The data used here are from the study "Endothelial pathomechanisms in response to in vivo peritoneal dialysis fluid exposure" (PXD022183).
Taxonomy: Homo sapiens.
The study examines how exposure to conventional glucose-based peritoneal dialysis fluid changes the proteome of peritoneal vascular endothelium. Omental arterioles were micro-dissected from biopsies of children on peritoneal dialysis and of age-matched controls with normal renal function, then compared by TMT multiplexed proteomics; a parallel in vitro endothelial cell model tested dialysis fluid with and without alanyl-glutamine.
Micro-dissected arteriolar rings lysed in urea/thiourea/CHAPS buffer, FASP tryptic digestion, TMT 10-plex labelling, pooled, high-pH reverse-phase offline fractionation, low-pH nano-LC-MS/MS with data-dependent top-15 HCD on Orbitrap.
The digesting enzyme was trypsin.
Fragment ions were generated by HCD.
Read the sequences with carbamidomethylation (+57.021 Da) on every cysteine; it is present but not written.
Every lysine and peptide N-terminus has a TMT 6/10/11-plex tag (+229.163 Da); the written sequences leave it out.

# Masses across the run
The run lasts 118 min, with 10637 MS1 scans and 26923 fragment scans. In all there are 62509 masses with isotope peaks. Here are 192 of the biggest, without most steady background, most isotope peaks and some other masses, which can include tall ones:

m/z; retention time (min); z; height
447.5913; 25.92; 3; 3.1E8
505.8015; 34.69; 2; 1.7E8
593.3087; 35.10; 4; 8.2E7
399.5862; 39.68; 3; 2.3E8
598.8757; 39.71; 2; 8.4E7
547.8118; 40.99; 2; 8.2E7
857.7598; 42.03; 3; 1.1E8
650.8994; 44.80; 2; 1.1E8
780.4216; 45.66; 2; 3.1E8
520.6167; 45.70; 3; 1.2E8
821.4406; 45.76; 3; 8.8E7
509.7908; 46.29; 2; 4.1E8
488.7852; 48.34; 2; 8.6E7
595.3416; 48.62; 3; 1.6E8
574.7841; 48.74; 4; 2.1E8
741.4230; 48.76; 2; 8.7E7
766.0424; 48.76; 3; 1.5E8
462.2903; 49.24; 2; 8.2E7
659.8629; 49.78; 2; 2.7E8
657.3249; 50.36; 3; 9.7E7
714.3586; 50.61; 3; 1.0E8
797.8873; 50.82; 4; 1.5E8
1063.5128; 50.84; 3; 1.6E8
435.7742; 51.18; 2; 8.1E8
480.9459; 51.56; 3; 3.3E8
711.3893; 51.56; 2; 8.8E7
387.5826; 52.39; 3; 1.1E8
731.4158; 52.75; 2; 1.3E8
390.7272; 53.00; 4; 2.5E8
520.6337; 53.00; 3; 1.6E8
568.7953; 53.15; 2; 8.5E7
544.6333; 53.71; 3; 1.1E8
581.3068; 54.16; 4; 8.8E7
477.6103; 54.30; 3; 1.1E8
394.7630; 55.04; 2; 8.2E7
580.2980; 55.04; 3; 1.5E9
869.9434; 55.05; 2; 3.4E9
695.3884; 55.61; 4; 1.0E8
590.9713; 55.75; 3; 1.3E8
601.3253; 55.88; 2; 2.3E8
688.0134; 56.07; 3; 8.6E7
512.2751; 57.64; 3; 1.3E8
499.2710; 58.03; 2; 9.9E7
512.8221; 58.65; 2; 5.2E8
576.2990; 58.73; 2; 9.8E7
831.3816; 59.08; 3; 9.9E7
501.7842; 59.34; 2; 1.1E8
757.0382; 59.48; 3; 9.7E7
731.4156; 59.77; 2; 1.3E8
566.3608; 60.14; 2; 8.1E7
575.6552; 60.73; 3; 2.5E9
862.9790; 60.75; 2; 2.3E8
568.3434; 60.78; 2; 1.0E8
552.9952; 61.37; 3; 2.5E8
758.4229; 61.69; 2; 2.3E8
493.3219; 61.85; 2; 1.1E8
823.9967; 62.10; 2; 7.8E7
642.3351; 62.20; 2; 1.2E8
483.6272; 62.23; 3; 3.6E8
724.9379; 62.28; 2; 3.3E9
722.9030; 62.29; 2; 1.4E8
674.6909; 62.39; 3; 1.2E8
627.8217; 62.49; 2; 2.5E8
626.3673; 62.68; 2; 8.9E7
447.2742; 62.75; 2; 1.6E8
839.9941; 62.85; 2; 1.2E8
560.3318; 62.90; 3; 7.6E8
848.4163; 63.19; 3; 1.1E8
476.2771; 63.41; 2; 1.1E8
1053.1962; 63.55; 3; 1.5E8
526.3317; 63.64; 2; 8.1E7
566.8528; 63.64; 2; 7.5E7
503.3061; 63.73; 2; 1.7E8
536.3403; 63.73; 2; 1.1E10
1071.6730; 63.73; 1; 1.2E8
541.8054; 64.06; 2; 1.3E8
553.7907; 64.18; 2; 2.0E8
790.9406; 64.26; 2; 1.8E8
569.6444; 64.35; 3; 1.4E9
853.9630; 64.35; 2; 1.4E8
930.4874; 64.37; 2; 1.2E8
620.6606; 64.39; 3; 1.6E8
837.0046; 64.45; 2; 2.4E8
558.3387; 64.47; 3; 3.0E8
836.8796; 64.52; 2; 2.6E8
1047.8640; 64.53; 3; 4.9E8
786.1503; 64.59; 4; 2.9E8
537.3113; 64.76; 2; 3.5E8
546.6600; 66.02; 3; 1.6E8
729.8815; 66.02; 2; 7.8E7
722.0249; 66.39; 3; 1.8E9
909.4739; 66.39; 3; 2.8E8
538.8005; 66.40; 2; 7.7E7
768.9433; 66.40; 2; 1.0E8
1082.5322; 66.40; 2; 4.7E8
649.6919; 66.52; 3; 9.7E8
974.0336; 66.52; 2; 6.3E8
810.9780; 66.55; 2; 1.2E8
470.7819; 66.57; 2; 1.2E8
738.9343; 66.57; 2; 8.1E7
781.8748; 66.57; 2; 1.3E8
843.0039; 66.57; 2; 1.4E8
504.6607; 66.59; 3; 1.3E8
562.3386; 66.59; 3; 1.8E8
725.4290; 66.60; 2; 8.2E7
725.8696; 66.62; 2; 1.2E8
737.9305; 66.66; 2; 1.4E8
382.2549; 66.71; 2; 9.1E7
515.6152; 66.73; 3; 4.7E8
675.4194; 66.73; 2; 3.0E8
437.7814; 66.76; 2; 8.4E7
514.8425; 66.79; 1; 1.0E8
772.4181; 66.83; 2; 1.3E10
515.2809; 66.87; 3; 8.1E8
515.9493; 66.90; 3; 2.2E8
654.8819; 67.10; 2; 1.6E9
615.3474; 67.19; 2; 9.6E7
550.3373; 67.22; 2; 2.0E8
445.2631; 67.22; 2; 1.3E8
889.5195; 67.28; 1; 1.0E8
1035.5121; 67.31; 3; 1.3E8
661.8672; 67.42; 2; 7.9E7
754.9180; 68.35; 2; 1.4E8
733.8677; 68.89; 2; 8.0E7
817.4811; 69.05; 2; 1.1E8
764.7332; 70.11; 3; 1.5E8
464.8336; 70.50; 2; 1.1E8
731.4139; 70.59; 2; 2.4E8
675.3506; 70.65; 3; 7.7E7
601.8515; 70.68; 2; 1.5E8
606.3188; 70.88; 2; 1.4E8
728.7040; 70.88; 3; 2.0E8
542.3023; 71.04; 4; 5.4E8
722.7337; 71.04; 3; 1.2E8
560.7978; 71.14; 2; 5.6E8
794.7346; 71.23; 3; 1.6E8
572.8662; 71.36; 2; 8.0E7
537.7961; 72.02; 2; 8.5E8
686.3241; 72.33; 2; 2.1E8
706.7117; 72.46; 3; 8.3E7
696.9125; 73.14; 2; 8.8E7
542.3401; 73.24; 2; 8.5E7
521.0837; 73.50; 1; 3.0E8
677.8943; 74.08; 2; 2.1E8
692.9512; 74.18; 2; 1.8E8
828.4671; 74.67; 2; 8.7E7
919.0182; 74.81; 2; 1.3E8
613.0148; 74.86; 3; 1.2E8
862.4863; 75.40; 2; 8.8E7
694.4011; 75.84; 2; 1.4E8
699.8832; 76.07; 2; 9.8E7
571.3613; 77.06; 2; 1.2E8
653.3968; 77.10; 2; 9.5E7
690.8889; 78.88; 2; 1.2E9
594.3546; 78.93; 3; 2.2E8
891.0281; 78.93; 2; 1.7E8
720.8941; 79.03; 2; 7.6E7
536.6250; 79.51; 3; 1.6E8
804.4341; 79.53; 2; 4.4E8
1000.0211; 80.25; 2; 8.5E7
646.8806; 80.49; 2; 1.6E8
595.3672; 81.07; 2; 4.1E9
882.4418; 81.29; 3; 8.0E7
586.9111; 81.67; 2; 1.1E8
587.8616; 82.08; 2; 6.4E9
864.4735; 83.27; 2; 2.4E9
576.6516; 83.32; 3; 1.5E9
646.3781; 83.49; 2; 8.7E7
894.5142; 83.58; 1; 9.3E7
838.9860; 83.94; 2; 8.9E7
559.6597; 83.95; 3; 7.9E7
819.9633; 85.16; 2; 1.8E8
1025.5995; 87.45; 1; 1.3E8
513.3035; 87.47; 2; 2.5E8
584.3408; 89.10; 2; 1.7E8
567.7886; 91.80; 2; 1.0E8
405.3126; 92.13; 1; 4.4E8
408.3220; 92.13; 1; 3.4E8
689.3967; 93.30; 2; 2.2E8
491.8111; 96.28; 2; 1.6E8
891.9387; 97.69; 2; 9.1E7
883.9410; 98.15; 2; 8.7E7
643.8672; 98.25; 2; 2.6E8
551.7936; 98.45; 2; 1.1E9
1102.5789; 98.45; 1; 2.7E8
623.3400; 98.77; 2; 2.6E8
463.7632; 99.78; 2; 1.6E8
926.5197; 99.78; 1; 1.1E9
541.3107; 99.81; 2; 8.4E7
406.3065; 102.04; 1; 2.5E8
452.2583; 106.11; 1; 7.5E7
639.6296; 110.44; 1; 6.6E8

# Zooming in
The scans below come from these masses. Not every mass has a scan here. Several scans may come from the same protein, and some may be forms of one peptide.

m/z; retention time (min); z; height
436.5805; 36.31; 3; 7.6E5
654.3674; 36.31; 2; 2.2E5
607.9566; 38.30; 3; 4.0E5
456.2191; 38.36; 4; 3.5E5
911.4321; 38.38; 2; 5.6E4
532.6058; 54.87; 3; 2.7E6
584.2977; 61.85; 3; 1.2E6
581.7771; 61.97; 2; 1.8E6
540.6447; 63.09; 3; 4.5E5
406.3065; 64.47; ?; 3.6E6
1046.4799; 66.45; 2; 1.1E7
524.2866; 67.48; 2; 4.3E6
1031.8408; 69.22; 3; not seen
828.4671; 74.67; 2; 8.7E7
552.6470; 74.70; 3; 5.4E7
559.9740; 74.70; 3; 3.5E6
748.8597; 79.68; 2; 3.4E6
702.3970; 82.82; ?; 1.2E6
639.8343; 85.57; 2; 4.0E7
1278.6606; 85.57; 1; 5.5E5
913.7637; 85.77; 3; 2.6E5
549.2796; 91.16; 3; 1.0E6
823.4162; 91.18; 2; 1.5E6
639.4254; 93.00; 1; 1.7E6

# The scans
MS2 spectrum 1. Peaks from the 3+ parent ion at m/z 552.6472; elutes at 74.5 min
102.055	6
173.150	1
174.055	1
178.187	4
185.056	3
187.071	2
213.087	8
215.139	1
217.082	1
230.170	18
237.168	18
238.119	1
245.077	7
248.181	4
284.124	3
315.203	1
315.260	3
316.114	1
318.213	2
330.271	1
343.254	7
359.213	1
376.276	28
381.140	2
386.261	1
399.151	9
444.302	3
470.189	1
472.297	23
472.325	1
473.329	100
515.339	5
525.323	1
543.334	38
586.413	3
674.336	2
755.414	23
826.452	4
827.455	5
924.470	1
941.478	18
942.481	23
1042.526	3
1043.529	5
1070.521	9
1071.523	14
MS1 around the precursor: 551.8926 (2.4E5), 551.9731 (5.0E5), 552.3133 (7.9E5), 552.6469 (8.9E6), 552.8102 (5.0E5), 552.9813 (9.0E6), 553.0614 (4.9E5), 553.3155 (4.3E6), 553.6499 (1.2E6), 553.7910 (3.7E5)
Assignment: LEAPDADELPK (confidence 0.99)
Explained peaks: 376.28 = y1; 473.33 = y2; 237.17 = y2++; 586.41 = y3; 343.25 = b1; 472.30 = b2; 543.33 = b3; 755.41 = b5; 826.45 = b6; 941.48 = b7; 1070.52 = b8; 525.32 = b3-H2O; 315.26 = a1; 444.30 = a2; 515.34 = a3; 1042.53 = a8; 187.07 = int(DA); 213.09 = int(PD); 217.08 = int(DE-CO); 245.08 = int(DE); 284.12 = int(APD); 316.11 = int(ADE); 399.15 = int(PDAD); 102.06 = E immonium; 230.17 = cleaved tag

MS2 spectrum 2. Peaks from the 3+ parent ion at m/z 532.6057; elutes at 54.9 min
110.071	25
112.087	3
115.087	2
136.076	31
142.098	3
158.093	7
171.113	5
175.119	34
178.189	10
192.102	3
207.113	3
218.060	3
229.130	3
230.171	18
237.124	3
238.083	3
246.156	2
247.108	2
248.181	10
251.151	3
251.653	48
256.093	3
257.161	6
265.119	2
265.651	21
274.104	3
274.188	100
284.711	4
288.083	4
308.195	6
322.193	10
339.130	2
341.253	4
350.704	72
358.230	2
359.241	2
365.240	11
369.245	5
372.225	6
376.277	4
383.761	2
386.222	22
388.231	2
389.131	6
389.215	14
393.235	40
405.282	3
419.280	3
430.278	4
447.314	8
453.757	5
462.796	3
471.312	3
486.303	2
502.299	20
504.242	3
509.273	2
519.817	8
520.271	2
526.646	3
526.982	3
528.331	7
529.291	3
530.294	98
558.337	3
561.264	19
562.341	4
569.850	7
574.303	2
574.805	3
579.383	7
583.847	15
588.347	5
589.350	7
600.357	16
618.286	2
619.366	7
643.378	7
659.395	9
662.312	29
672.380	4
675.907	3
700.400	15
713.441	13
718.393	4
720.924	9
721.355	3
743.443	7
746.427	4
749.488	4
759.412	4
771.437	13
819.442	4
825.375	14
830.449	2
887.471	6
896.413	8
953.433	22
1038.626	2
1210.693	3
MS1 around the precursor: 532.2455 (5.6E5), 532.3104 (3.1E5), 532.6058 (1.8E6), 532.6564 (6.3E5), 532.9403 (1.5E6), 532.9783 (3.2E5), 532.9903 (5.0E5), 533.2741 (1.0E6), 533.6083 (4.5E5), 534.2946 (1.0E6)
Assignment: YHLGAYTGDDVR (confidence 0.99)
Explained peaks: 175.12 = y1; 274.19 = y2; 389.22 = y3; 504.24 = y4; 561.26 = y5; 662.31 = y6; 825.38 = y7; 896.41 = y8; 953.43 = y9; 393.24 = b1; 530.29 = b2; 265.65 = b2++; 643.38 = b3; 322.19 = b3++; 700.40 = b4; 350.70 = b4++; 771.44 = b5; 386.22 = b5++; 158.09 = y1-NH3; 257.16 = y2-NH3; 509.27 = b7-H2O++; 365.24 = a1; 502.30 = a2; 743.44 = a5; 171.11 = int(LG); 237.12 = int(YT-CO); 247.11 = int(YT-H2O); 251.15 = int(HL); 256.09 = int(TGD-H2O); 265.12 = int(YT); 274.10 = int(TGD); 288.08 = int(GDD); 389.13 = int(TGDD); 110.07 = H immonium; 112.09 = R-NH3 immonium; 136.08 = Y immonium; 230.17 = cleaved tag
Probable second peptide in the scan: RPLLGASNQALAR, charge 3, m/z 532.66; its peaks: 246.16 = y2; 359.24 = y3; 430.28 = y4; 558.34 = y5; 672.38 = y6; 759.41 = y7; 830.45 = y8; 887.47 = y9; 1038.63 = b8; 1210.69 = y12

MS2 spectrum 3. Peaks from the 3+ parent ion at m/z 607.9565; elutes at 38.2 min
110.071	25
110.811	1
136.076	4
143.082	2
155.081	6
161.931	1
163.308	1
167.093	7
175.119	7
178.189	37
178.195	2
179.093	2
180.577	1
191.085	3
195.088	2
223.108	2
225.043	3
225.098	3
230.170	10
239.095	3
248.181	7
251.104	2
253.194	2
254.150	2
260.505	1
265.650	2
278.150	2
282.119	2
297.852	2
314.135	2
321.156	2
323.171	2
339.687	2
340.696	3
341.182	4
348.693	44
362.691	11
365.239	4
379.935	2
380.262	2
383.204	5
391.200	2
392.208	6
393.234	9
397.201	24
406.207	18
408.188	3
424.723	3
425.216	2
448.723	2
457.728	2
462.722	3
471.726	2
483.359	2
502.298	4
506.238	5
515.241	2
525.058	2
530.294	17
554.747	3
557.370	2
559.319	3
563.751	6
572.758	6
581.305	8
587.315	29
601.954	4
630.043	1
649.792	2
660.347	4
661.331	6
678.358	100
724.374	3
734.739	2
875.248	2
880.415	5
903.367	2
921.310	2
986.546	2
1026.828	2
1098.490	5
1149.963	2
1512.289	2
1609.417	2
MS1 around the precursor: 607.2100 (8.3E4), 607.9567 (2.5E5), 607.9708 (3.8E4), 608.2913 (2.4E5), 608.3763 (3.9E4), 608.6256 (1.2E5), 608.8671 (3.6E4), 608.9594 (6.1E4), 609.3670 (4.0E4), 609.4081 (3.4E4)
Assignment: YHGHSMSDPGVSYR (confidence 0.99)
Explained peaks: 175.12 = y1; 425.22 = y3; 581.31 = y5; 678.36 = y6; 339.69 = y6++; 397.20 = y7++; 880.42 = y8; 506.24 = y9++; 1098.49 = y10; 393.23 = b1; 530.29 = b2; 265.65 = b2++; 587.32 = b3; 724.37 = b4; 362.69 = b4++; 406.21 = b5++; 471.73 = b6++; 515.24 = b7++; 572.76 = b8++; 649.79 = b10++; 321.16 = y2-NH3; 408.19 = y3-NH3; 660.35 = y6-H2O; 661.33 = y6-NH3; 462.72 = b6-H2O++; 563.75 = b8-H2O++; 365.24 = a1; 502.30 = a2; 559.32 = a3; 601.95 = p-H2O+++; 155.08 = int(PG); 167.09 = int(HG-CO); 195.09 = int(HG); 223.11 = int(SY-CO); 225.10 = int(HS); 251.10 = int(SY); 254.15 = int(PGV); 282.12 = int(GHS); 341.18 = int(PGVS); 110.07 = H immonium; 136.08 = Y immonium; 230.17 = cleaved tag

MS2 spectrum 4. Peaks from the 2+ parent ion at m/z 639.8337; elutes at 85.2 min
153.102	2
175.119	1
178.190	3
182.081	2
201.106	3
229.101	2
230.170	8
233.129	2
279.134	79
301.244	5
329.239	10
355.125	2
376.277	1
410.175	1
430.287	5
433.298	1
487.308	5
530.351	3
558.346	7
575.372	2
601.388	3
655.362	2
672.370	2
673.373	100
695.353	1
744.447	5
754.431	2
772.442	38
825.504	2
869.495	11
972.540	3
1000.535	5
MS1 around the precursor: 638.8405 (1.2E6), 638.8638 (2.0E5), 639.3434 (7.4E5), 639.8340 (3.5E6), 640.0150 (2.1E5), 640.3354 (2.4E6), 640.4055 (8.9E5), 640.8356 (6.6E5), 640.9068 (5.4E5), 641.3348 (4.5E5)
Assignment: VTGADVPMPY (confidence 0.99)
Explained peaks: 182.08 = y1; 279.13 = y2; 410.18 = y3; 329.24 = b1; 430.29 = b2; 487.31 = b3; 558.35 = b4; 673.37 = b5; 772.44 = b6; 869.50 = b7; 1000.54 = b8; 655.36 = b5-H2O; 754.43 = b6-H2O; 301.24 = a1; 530.35 = a4; 744.45 = a6; 972.54 = a8; 201.11 = int(PM-CO); 229.10 = int(PM); 230.17 = cleaved tag

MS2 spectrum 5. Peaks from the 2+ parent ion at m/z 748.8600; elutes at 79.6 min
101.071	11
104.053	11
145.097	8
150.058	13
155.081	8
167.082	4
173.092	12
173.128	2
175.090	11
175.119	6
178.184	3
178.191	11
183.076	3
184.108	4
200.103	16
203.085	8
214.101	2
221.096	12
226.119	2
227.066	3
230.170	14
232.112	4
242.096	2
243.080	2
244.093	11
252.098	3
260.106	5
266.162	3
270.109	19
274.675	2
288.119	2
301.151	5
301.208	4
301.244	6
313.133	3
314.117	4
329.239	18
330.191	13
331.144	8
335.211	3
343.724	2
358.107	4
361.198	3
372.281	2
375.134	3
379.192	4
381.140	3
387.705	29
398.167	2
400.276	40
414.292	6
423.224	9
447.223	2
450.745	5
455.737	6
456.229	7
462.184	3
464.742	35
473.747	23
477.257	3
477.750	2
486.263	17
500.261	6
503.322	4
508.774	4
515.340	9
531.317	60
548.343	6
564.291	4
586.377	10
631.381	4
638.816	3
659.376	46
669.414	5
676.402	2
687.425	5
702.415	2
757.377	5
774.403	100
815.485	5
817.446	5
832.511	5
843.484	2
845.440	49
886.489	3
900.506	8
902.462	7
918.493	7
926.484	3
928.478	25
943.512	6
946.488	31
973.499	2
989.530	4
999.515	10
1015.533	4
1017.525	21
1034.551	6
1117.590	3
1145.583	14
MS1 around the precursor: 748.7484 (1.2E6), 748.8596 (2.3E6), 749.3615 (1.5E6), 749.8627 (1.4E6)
Assignment: VAMQDATAQMAM (confidence 0.99)
Explained peaks: 150.06 = y1; 221.10 = y2; 329.24 = b1; 400.28 = b2; 531.32 = b3; 659.38 = b4; 774.40 = b5; 845.44 = b6; 946.49 = b7; 1017.53 = b8; 1145.58 = b9; 203.09 = y2-H2O; 462.18 = y4-H2O; 757.38 = b5-NH3; 928.48 = b7-H2O; 999.52 = b8-H2O; 301.24 = a1; 372.28 = a2; 503.32 = a3; 631.38 = a4; 817.45 = a6; 918.49 = a7; 989.53 = a8; 1117.59 = a9; 145.10 = int(AT-CO); 155.08 = int(AT-H2O); 173.09 = int(AT); 200.10 = int(AQ); 232.11 = int(MQ-CO); 244.09 = int(QD); 260.11 = int(MQ); 270.11 = int(DAT-H2O); 288.12 = int(DAT); 301.15 = int(TAQ); 331.14 = int(AMQ); 375.13 = int(MQD); 101.07 = Q immonium; 104.05 = M immonium; 230.17 = cleaved tag

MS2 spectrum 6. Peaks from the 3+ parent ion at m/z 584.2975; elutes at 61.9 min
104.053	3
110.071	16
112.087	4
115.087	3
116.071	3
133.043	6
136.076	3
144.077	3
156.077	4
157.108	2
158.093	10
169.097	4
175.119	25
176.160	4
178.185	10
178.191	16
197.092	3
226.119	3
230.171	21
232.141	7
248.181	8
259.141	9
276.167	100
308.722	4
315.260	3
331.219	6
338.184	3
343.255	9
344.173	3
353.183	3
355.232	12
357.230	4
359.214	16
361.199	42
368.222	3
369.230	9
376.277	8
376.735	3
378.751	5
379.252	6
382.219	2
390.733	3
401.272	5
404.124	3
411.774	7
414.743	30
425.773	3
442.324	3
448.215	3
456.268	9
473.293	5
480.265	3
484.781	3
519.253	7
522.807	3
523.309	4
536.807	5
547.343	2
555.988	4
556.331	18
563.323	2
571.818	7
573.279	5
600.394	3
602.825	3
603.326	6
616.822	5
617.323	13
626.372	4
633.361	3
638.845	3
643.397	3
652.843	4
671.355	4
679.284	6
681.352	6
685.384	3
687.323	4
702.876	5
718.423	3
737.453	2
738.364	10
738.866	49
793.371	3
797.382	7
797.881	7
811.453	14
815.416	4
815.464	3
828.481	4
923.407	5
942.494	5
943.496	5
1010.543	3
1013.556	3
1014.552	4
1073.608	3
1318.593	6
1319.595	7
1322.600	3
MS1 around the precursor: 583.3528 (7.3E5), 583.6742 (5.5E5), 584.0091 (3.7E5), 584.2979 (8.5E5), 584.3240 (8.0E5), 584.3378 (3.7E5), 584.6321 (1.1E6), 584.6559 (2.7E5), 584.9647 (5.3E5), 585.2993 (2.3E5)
Assignment: IVRDDMLCAGN[Deamidated]TR (confidence 0.99)
Explained peaks: 175.12 = y1; 276.17 = y2; 448.22 = y4; 519.25 = y5; 679.28 = y6; 923.41 = y8; 343.26 = b1; 442.32 = b2; 357.23 = b4++; 828.48 = b5; 414.74 = b5++; 480.27 = b6++; 536.81 = b7++; 616.82 = b8++; 738.36 = b11++; 157.11 = y1-H2O; 158.09 = y1-NH3; 259.14 = y2-NH3; 811.45 = b5-NH3; 942.49 = b6-NH3; 315.26 = a1; 404.12 = int(CAGN[Deamidated]); 104.05 = M immonium; 112.09 = R-NH3 immonium; 133.04 = C(cam) immonium; 230.17 = cleaved tag; 943.50 = b6-NH3 isotope

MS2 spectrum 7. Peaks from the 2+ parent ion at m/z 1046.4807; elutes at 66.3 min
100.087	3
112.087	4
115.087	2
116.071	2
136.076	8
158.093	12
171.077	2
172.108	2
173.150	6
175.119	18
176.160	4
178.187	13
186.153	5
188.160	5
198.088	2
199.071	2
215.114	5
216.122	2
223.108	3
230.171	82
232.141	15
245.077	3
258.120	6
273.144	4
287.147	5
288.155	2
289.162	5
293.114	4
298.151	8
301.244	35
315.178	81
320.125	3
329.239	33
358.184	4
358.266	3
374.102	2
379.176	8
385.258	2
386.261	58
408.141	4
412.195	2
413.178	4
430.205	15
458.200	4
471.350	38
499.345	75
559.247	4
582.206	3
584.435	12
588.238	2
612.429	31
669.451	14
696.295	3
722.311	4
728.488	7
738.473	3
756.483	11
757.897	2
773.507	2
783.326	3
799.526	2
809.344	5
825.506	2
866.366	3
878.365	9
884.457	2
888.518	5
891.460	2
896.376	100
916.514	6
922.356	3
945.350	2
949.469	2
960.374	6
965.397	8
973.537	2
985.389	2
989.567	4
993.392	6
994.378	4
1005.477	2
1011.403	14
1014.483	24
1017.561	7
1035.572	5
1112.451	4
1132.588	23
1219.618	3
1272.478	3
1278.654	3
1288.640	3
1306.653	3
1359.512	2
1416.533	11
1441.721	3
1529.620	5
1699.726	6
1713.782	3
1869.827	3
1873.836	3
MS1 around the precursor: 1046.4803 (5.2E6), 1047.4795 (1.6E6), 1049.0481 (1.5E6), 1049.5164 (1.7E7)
Assignment: VGLIGSCTN[Deamidated]SSYEDM[Oxidation]GR (confidence 0.99)
Explained peaks: 175.12 = y1; 232.14 = y2; 379.18 = y3; 960.37 = y8; 329.24 = b1; 386.26 = b2; 499.35 = b3; 612.43 = b4; 669.45 = b5; 756.48 = b6; 916.51 = b7; 1017.56 = b8; 1132.59 = b9; 1219.62 = b10; 1306.65 = b11; 1713.78 = b14; 158.09 = y1-NH3; 215.11 = y2-NH3; 315.18 = y3-CH4SO; 430.21 = y4-CH4SO; 559.25 = y5-CH4SO; 722.31 = y6-CH4SO; 809.34 = y7-CH4SO; 896.38 = y8-CH4SO; 1011.40 = y9-CH4SO; 1112.45 = y10-CH4SO; 1272.48 = y11-CH4SO; 1359.51 = y12-CH4SO; 1416.53 = y13-CH4SO; 1529.62 = y14-CH4SO; 1699.73 = y16-CH4SO; 738.47 = b6-H2O; 1288.64 = b11-H2O; 301.24 = a1; 358.27 = a2; 471.35 = a3; 584.44 = a4; 728.49 = a6; 888.52 = a7; 989.57 = a8; 1278.65 = a11; 1014.48 = p-CH4SO++; 245.08 = int(ED); 293.11 = int(YE); 408.14 = int(YED); 112.09 = R-NH3 immonium; 136.08 = Y immonium; 230.17 = cleaved tag

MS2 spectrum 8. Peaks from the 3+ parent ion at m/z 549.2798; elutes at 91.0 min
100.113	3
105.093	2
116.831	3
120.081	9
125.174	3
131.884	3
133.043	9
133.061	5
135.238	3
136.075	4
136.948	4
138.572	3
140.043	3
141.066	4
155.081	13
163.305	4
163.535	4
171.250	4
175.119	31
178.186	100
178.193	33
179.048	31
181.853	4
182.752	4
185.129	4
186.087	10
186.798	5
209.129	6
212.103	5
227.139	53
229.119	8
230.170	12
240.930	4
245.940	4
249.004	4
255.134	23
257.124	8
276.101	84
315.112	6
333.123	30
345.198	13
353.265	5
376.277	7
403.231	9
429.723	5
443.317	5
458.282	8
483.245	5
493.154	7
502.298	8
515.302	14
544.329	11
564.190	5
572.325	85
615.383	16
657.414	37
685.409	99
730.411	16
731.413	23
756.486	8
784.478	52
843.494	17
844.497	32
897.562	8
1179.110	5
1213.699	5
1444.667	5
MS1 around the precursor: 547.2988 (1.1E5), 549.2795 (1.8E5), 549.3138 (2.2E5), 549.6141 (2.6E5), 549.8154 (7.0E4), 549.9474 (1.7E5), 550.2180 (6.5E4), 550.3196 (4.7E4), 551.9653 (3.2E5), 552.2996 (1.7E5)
Assignment: DLGGIVLANACGPC (confidence 0.99)
Explained peaks: 179.05 = y1; 276.10 = y2; 333.12 = y3; 493.15 = y4; 564.19 = y5; 345.20 = b1; 458.28 = b2; 515.30 = b3; 572.33 = b4; 685.41 = b5; 784.48 = b6; 897.56 = b7; 315.11 = y3-H2O; 544.33 = a4; 657.41 = a5; 756.49 = a6; 155.08 = int(GP); 185.13 = int(LA); 186.09 = int(AN); 257.12 = int(ANA); 133.04 = C(cam) immonium; 230.17 = cleaved tag

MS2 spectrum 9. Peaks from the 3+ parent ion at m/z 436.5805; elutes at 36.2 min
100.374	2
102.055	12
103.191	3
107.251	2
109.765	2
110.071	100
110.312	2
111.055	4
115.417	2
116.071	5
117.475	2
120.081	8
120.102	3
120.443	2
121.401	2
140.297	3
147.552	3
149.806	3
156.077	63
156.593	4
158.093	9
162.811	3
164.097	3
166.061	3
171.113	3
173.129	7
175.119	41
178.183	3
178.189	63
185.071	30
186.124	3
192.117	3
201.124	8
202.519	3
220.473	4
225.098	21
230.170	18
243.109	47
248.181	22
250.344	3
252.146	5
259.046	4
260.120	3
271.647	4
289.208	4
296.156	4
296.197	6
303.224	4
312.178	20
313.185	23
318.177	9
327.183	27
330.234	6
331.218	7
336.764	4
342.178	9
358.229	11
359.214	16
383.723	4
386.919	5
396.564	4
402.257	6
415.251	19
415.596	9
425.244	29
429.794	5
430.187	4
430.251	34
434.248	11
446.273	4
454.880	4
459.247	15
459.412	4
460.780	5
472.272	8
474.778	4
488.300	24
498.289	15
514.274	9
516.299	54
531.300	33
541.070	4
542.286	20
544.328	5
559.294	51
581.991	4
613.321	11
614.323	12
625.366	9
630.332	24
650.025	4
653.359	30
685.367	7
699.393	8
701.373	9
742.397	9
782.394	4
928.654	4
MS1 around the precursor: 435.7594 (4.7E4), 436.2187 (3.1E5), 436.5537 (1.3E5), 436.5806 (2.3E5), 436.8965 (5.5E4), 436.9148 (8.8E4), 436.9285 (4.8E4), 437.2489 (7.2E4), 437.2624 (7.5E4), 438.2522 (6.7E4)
Assignment: QGTHITVVSH (confidence 0.99)
Explained peaks: 156.08 = y1; 243.11 = y2; 342.18 = y3; 271.65 = y5++; 358.23 = b1; 415.25 = b2; 516.30 = b3; 653.36 = b4; 327.18 = b4++; 383.72 = b5++; 434.25 = b6++; 225.10 = y2-H2O; 498.29 = b3-H2O; 318.18 = b4-H2O++; 425.24 = b6-H2O++; 474.78 = b7-H2O++; 330.23 = a1; 488.30 = a3; 625.37 = a4; 173.13 = int(TV-CO); 201.12 = int(TV); 110.07 = H immonium; 230.17 = cleaved tag

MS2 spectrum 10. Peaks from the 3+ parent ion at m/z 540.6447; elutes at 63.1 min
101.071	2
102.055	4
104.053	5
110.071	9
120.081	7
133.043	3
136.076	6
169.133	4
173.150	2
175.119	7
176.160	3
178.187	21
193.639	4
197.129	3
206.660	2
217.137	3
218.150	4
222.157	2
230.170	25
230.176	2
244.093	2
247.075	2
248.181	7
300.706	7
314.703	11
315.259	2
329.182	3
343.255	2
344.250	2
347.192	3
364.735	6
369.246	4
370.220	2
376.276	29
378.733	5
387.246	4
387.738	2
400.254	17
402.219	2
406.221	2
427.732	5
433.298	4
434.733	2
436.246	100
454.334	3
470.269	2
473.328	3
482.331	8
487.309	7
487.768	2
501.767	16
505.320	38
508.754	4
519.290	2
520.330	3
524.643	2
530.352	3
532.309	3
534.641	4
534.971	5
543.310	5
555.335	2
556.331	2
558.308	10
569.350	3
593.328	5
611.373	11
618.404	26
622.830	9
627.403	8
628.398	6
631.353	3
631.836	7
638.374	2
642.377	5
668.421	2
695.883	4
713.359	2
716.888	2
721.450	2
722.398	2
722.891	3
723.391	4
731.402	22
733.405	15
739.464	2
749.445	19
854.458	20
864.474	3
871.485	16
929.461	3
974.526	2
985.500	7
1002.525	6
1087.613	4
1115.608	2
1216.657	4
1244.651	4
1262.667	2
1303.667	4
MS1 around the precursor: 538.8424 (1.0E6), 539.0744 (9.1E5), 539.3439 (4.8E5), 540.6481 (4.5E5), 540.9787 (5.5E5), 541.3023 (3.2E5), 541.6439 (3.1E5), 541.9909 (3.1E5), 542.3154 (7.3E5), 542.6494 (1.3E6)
Assignment: RIEQDMLEK (confidence 0.99)
Explained peaks: 376.28 = y1; 505.32 = y2; 618.40 = y3; 749.45 = y4; 864.47 = y5; 193.64 = b1++; 628.40 = b3; 314.70 = b3++; 378.73 = b4++; 871.49 = b5; 436.25 = b5++; 1002.53 = b6; 501.77 = b6++; 1115.61 = b7; 558.31 = b7++; 1244.65 = b8; 622.83 = b8++; 487.31 = y2-H2O; 974.53 = y6-H2O; 487.77 = y6-H2O++; 1216.66 = y8-H2O; 482.33 = b2-NH3; 611.37 = b3-NH3; 370.22 = b4-NH3++; 854.46 = b5-NH3; 427.73 = b5-NH3++; 985.50 = b6-NH3; 1087.61 = a7; 534.64 = p-H2O+++; 534.97 = p-NH3+++; 244.09 = int(QD); 247.08 = int(DM); 101.07 = Q immonium; 102.06 = E immonium; 104.05 = M immonium; 230.17 = cleaved tag

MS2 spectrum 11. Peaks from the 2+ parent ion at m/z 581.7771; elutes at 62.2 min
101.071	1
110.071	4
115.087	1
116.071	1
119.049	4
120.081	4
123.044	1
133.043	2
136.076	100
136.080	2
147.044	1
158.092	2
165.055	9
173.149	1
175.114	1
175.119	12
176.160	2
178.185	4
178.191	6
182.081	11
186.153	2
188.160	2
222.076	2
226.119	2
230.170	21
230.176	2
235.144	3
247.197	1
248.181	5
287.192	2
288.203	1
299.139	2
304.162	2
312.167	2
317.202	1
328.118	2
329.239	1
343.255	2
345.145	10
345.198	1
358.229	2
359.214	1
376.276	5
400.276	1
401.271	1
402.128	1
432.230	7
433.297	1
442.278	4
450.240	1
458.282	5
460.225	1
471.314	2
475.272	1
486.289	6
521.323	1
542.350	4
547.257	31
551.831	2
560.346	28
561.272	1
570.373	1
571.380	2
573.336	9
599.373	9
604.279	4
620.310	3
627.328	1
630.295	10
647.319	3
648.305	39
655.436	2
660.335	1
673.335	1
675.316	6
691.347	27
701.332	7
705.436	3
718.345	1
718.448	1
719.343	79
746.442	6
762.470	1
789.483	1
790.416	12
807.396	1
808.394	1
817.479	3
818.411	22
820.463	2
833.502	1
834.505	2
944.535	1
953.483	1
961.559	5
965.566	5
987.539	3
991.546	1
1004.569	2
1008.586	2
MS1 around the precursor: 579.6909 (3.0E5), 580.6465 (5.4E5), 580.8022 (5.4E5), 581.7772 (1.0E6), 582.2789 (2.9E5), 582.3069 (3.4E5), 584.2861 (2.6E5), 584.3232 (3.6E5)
Assignment: SDDTAVYY (confidence 0.99)
Explained peaks: 182.08 = y1; 345.15 = y2; 317.20 = b1; 432.23 = b2; 547.26 = b3; 648.31 = b4; 719.34 = b5; 818.41 = b6; 630.30 = b4-H2O; 701.33 = b5-H2O; 620.31 = a4; 691.35 = a5; 790.42 = a6; 136.08 = Y immonium; 230.17 = cleaved tag

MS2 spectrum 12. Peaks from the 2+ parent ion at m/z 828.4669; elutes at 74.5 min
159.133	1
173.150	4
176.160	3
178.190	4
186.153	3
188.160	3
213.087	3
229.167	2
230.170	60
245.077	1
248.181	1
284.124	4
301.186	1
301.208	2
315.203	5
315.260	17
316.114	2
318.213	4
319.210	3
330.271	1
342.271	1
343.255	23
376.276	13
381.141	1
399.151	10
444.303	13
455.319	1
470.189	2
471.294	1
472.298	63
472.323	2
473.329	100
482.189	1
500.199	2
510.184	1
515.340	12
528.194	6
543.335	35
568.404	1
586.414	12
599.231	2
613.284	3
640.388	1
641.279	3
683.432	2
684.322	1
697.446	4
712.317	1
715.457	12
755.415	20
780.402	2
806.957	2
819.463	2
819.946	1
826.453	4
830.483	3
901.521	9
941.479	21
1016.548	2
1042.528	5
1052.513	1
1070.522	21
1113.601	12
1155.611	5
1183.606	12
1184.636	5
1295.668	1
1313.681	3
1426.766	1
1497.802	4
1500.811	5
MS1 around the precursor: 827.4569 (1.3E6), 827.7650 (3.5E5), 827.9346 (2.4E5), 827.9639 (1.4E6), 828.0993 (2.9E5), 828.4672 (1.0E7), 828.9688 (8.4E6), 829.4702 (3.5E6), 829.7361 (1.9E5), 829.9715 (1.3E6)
Same neutral mass as scan 1, at another charge and at about the same time. Shared peaks include that scan's b3, b5, b6, b7, b8, y1, y2 and y3.
Assignment: LEAPDADELPK (confidence 0.99)
Explained peaks: 376.28 = y1; 473.33 = y2; 586.41 = y3; 715.46 = y4; 830.48 = y5; 901.52 = y6; 1016.55 = y7; 1113.60 = y8; 1184.64 = y9; 1313.68 = y10; 343.26 = b1; 472.30 = b2; 543.34 = b3; 640.39 = b4; 755.42 = b5; 826.45 = b6; 941.48 = b7; 1070.52 = b8; 1183.61 = b9; 455.32 = y2-H2O; 568.40 = y3-H2O; 697.45 = y4-H2O; 1295.67 = y10-H2O; 1052.51 = b8-H2O; 315.26 = a1; 444.30 = a2; 515.34 = a3; 1042.53 = a8; 1155.61 = a9; 819.46 = p-H2O++; 213.09 = int(PD); 245.08 = int(DE); 284.12 = int(APD); 316.11 = int(ADE); 399.15 = int(PDAD); 528.19 = int(PDADE); 641.28 = int(PDADEL); 230.17 = cleaved tag

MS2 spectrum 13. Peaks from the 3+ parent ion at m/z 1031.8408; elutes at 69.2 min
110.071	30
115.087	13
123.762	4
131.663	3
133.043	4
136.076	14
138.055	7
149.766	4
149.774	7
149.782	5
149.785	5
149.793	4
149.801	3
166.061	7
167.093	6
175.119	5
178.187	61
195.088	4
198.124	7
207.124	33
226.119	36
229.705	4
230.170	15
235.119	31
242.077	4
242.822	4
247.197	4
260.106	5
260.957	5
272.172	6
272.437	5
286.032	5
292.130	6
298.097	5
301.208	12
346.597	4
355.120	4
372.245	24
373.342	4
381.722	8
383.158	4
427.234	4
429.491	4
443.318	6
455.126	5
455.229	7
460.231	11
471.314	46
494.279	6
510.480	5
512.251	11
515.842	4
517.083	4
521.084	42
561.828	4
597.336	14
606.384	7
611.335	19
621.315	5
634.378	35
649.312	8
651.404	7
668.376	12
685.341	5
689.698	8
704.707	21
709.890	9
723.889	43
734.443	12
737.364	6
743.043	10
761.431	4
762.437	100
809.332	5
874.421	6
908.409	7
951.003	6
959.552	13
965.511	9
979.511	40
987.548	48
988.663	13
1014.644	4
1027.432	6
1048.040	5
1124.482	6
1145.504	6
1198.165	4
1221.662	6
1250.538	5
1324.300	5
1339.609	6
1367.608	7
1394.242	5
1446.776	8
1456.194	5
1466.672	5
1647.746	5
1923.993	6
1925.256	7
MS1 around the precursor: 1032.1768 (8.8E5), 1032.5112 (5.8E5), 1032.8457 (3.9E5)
Assignment: AAVYQPQPHPQPPPYGHCVTDSGVVY (confidence 0.90)
Explained peaks: 1647.75 = y15; 301.21 = b1; 372.25 = b2; 471.31 = b3; 634.38 = b4; 762.44 = b5; 987.55 = b7; 1221.66 = b9; 611.34 = b9++; 1446.78 = b11; 723.89 = b11++; 951.00 = b15++; 979.51 = b16++; 1048.04 = b17++; 443.32 = a3; 606.38 = a4; 734.44 = a5; 959.55 = a7; 355.12 = int(GHC); 455.23 = int(PPPY); 460.23 = int(PQPH); 512.25 = int(PPPYG); 649.31 = int(PPPYGH); 685.34 = int(PQPHPQ); 110.07 = H immonium; 133.04 = C(cam) immonium; 136.08 = Y immonium; 230.17 = cleaved tag

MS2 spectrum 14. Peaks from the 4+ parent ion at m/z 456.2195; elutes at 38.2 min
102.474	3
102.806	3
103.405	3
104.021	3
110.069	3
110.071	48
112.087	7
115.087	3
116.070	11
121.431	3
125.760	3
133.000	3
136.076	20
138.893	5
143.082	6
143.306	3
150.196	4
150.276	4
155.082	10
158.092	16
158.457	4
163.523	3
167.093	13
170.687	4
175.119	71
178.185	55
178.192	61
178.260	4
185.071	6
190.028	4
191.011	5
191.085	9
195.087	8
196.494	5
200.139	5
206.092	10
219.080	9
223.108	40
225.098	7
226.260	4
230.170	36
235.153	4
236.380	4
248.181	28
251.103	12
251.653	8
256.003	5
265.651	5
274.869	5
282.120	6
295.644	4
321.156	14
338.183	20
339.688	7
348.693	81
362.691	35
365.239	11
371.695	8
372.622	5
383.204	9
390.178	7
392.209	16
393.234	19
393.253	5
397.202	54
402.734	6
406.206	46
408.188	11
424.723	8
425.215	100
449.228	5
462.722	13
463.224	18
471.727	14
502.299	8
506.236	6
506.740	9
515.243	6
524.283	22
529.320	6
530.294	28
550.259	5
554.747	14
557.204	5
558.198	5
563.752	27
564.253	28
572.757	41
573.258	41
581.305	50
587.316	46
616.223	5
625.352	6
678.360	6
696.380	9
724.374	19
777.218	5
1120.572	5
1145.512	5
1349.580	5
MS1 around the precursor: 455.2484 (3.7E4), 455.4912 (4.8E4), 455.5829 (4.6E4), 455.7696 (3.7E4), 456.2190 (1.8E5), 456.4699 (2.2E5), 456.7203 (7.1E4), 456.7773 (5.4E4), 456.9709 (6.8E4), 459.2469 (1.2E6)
The same neutral mass as scan 3, in a different charge state and at about the same time. Shared peaks include scan 3's b6++, b7++, b8++, y1, y3, y5, y6 and y9++.
Assignment: YHGHSMSDPGVSYR (confidence 0.99)
Explained peaks: 175.12 = y1; 338.18 = y2; 425.22 = y3; 524.28 = y4; 581.31 = y5; 678.36 = y6; 506.24 = y9++; 393.23 = b1; 530.29 = b2; 265.65 = b2++; 587.32 = b3; 724.37 = b4; 362.69 = b4++; 406.21 = b5++; 471.73 = b6++; 515.24 = b7++; 572.76 = b8++; 158.09 = y1-NH3; 321.16 = y2-NH3; 408.19 = y3-NH3; 462.72 = b6-H2O++; 563.75 = b8-H2O++; 365.24 = a1; 502.30 = a2; 696.38 = a4; 155.08 = int(PG); 167.09 = int(HG-CO); 191.09 = int(SM-CO); 195.09 = int(HG); 219.08 = int(SM); 223.11 = int(SY-CO); 225.10 = int(HS); 251.10 = int(SY); 282.12 = int(GHS); 110.07 = H immonium; 112.09 = R-NH3 immonium; 136.08 = Y immonium; 230.17 = cleaved tag; 564.25 = b8-H2O++ isotope; 573.26 = b8++ isotope

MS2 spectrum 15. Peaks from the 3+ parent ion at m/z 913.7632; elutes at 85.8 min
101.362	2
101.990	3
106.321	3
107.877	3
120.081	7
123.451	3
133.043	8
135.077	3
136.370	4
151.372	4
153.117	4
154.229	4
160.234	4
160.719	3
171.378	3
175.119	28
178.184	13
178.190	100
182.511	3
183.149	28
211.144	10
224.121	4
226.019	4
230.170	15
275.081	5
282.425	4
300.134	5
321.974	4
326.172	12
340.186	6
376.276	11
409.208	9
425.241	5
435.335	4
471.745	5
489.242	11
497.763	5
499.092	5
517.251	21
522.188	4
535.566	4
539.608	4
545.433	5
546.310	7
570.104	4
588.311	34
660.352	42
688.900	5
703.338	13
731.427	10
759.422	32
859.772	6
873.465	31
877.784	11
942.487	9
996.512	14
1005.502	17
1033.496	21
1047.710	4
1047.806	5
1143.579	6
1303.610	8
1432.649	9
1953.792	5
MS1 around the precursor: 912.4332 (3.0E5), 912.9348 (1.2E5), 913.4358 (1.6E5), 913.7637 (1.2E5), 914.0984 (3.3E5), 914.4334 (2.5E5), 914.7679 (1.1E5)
Assignment: TNTNVNCPIECFM[Oxidation]PLDVQADR (confidence 0.90)
Explained peaks: 175.12 = y1; 489.24 = y4; 588.31 = y5; 703.34 = y6; 546.31 = b3; 660.35 = b4; 759.42 = b5; 873.47 = b6; 1033.50 = b7; 996.51 = y9-CH4SO; 1143.58 = y10-CH4SO; 1303.61 = y11-CH4SO; 1432.65 = y12-CH4SO; 731.43 = a5; 1005.50 = a7; 326.17 = int(PLD); 340.19 = int(PIE); 425.24 = int(PLDV); 120.08 = F immonium; 133.04 = C(cam) immonium; 230.17 = cleaved tag

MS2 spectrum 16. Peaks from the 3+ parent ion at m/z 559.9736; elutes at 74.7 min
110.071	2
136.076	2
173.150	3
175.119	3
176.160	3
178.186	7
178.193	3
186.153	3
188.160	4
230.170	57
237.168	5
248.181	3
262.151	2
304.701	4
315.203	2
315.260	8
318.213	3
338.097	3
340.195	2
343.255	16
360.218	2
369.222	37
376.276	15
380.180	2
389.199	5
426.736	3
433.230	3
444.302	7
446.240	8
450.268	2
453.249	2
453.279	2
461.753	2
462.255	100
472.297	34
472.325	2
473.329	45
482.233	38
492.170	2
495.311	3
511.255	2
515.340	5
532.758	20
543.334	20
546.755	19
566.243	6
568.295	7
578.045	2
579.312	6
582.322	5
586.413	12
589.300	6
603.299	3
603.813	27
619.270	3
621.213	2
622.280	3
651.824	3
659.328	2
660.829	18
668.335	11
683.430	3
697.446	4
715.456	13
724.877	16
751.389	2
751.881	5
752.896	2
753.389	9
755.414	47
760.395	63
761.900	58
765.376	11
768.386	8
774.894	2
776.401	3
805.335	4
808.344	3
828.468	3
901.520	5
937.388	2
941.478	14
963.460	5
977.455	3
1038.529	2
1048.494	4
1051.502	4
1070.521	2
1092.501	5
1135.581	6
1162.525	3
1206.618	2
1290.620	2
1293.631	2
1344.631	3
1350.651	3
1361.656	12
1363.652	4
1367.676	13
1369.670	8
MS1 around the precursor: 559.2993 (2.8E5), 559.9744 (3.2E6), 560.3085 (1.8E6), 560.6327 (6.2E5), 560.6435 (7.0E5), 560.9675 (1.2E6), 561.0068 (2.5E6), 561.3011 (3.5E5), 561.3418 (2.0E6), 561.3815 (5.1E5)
Compared with scan 1, this peptide measures about 21.98 Da heavier. The peaks in common include scan 1's b2, b3, b5, b7, y1, y2, y2++ and y3. Moved by the same mass: that scan's b8 to 1092.50.
Assignment: LEAPDADELPK, carrying a sodium ion in place of a proton (+21.982 Da) at an undetermined site (confidence 0.90)
Explained peaks: 376.28 = y1; 473.33 = y2; 237.17 = y2++; 586.41 = y3; 369.22 = y4++; 426.74 = y5++; 462.26 = y6++; 1038.53 = y7; 1135.58 = y8; 568.30 = y8++; 1206.62 = y9; 603.81 = y9++; 668.34 = y10++; 343.26 = b1; 472.30 = b2; 543.33 = b3; 755.41 = b5; 941.48 = b7; 1092.50 = b8; 360.22 = y4-H2O++; 453.25 = y6-H2O++; 511.26 = y7-NH3++; 659.33 = y10-H2O++; 315.26 = a1; 444.30 = a2; 515.34 = a3; 338.10 = int(ADE[Cation:Na]); 230.17 = cleaved tag

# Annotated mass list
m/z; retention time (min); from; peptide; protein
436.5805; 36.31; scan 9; QGTHITVVSH; PDHB
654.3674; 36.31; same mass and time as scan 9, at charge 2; QGTHITVVSH; PDHB
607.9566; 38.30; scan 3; YHGHSMSDPGVSYR; PDHA1 (or a close relative)
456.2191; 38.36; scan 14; YHGHSMSDPGVSYR; PDHA1 (or a close relative)
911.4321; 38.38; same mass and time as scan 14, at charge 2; YHGHSMSDPGVSYR; PDHA1 (or a close relative)
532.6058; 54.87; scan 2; YHLGAYTGDDVR; TPSB2 (or a close relative)
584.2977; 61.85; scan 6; IVRDDMLCAGN[Deamidated]TR; TPSB2 (or a close relative)
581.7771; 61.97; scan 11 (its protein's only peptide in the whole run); SDDTAVYY; IGHV1-2 (or a close relative) (rests on one peptide)
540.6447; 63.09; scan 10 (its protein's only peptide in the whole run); RIEQDMLEK; NEXN (rests on one peptide)
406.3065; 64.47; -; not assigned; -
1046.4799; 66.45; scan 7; VGLIGSCTN[Deamidated]SSYEDM[Oxidation]GR; ACO2
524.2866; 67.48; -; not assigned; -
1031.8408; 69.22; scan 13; AAVYQPQPHPQPPPYGHCVTDSGVVY; FN1
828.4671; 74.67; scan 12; LEAPDADELPK; ACO2
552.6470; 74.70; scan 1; LEAPDADELPK; ACO2
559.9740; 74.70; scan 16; LEAPDADELPK + a sodium ion in place of a proton (+21.982 Da) (site open); ACO2
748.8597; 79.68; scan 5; VAMQDATAQMAM; ACO2
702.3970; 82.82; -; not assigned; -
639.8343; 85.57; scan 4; VTGADVPMPY; PDHB
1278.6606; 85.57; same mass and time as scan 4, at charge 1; VTGADVPMPY; PDHB
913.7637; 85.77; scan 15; TNTNVNCPIECFM[Oxidation]PLDVQADR; FN1
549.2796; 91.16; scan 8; DLGGIVLANACGPC; ACO2
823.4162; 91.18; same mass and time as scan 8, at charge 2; DLGGIVLANACGPC; ACO2
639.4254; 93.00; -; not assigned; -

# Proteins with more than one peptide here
- Scans 1, 5, 7, 8, 12 and 16: 4 peptides of Aconitate hydratase, mitochondrial (ACO2, Q99798). These scans cover residues 96-107, 379-395, 438-451 and 524-534 of its 780 residues.
- Scans 2 and 6: 2 peptides of Tryptase beta-2 (TPSB2, P20231). These scans cover residues 192-216 of its 275 residues. Each could also come from a close relative.
- Scans 4 and 9: 2 peptides of Pyruvate dehydrogenase E1 component subunit beta, mitochondrial (PDHB, P11177). These scans cover residues 233-242 and 325-334 of its 359 residues.
- Scans 13 and 15: 2 peptides of Fibronectin (FN1, P02751). These scans cover residues 291-316 and 2452-2472 of its 2477 residues.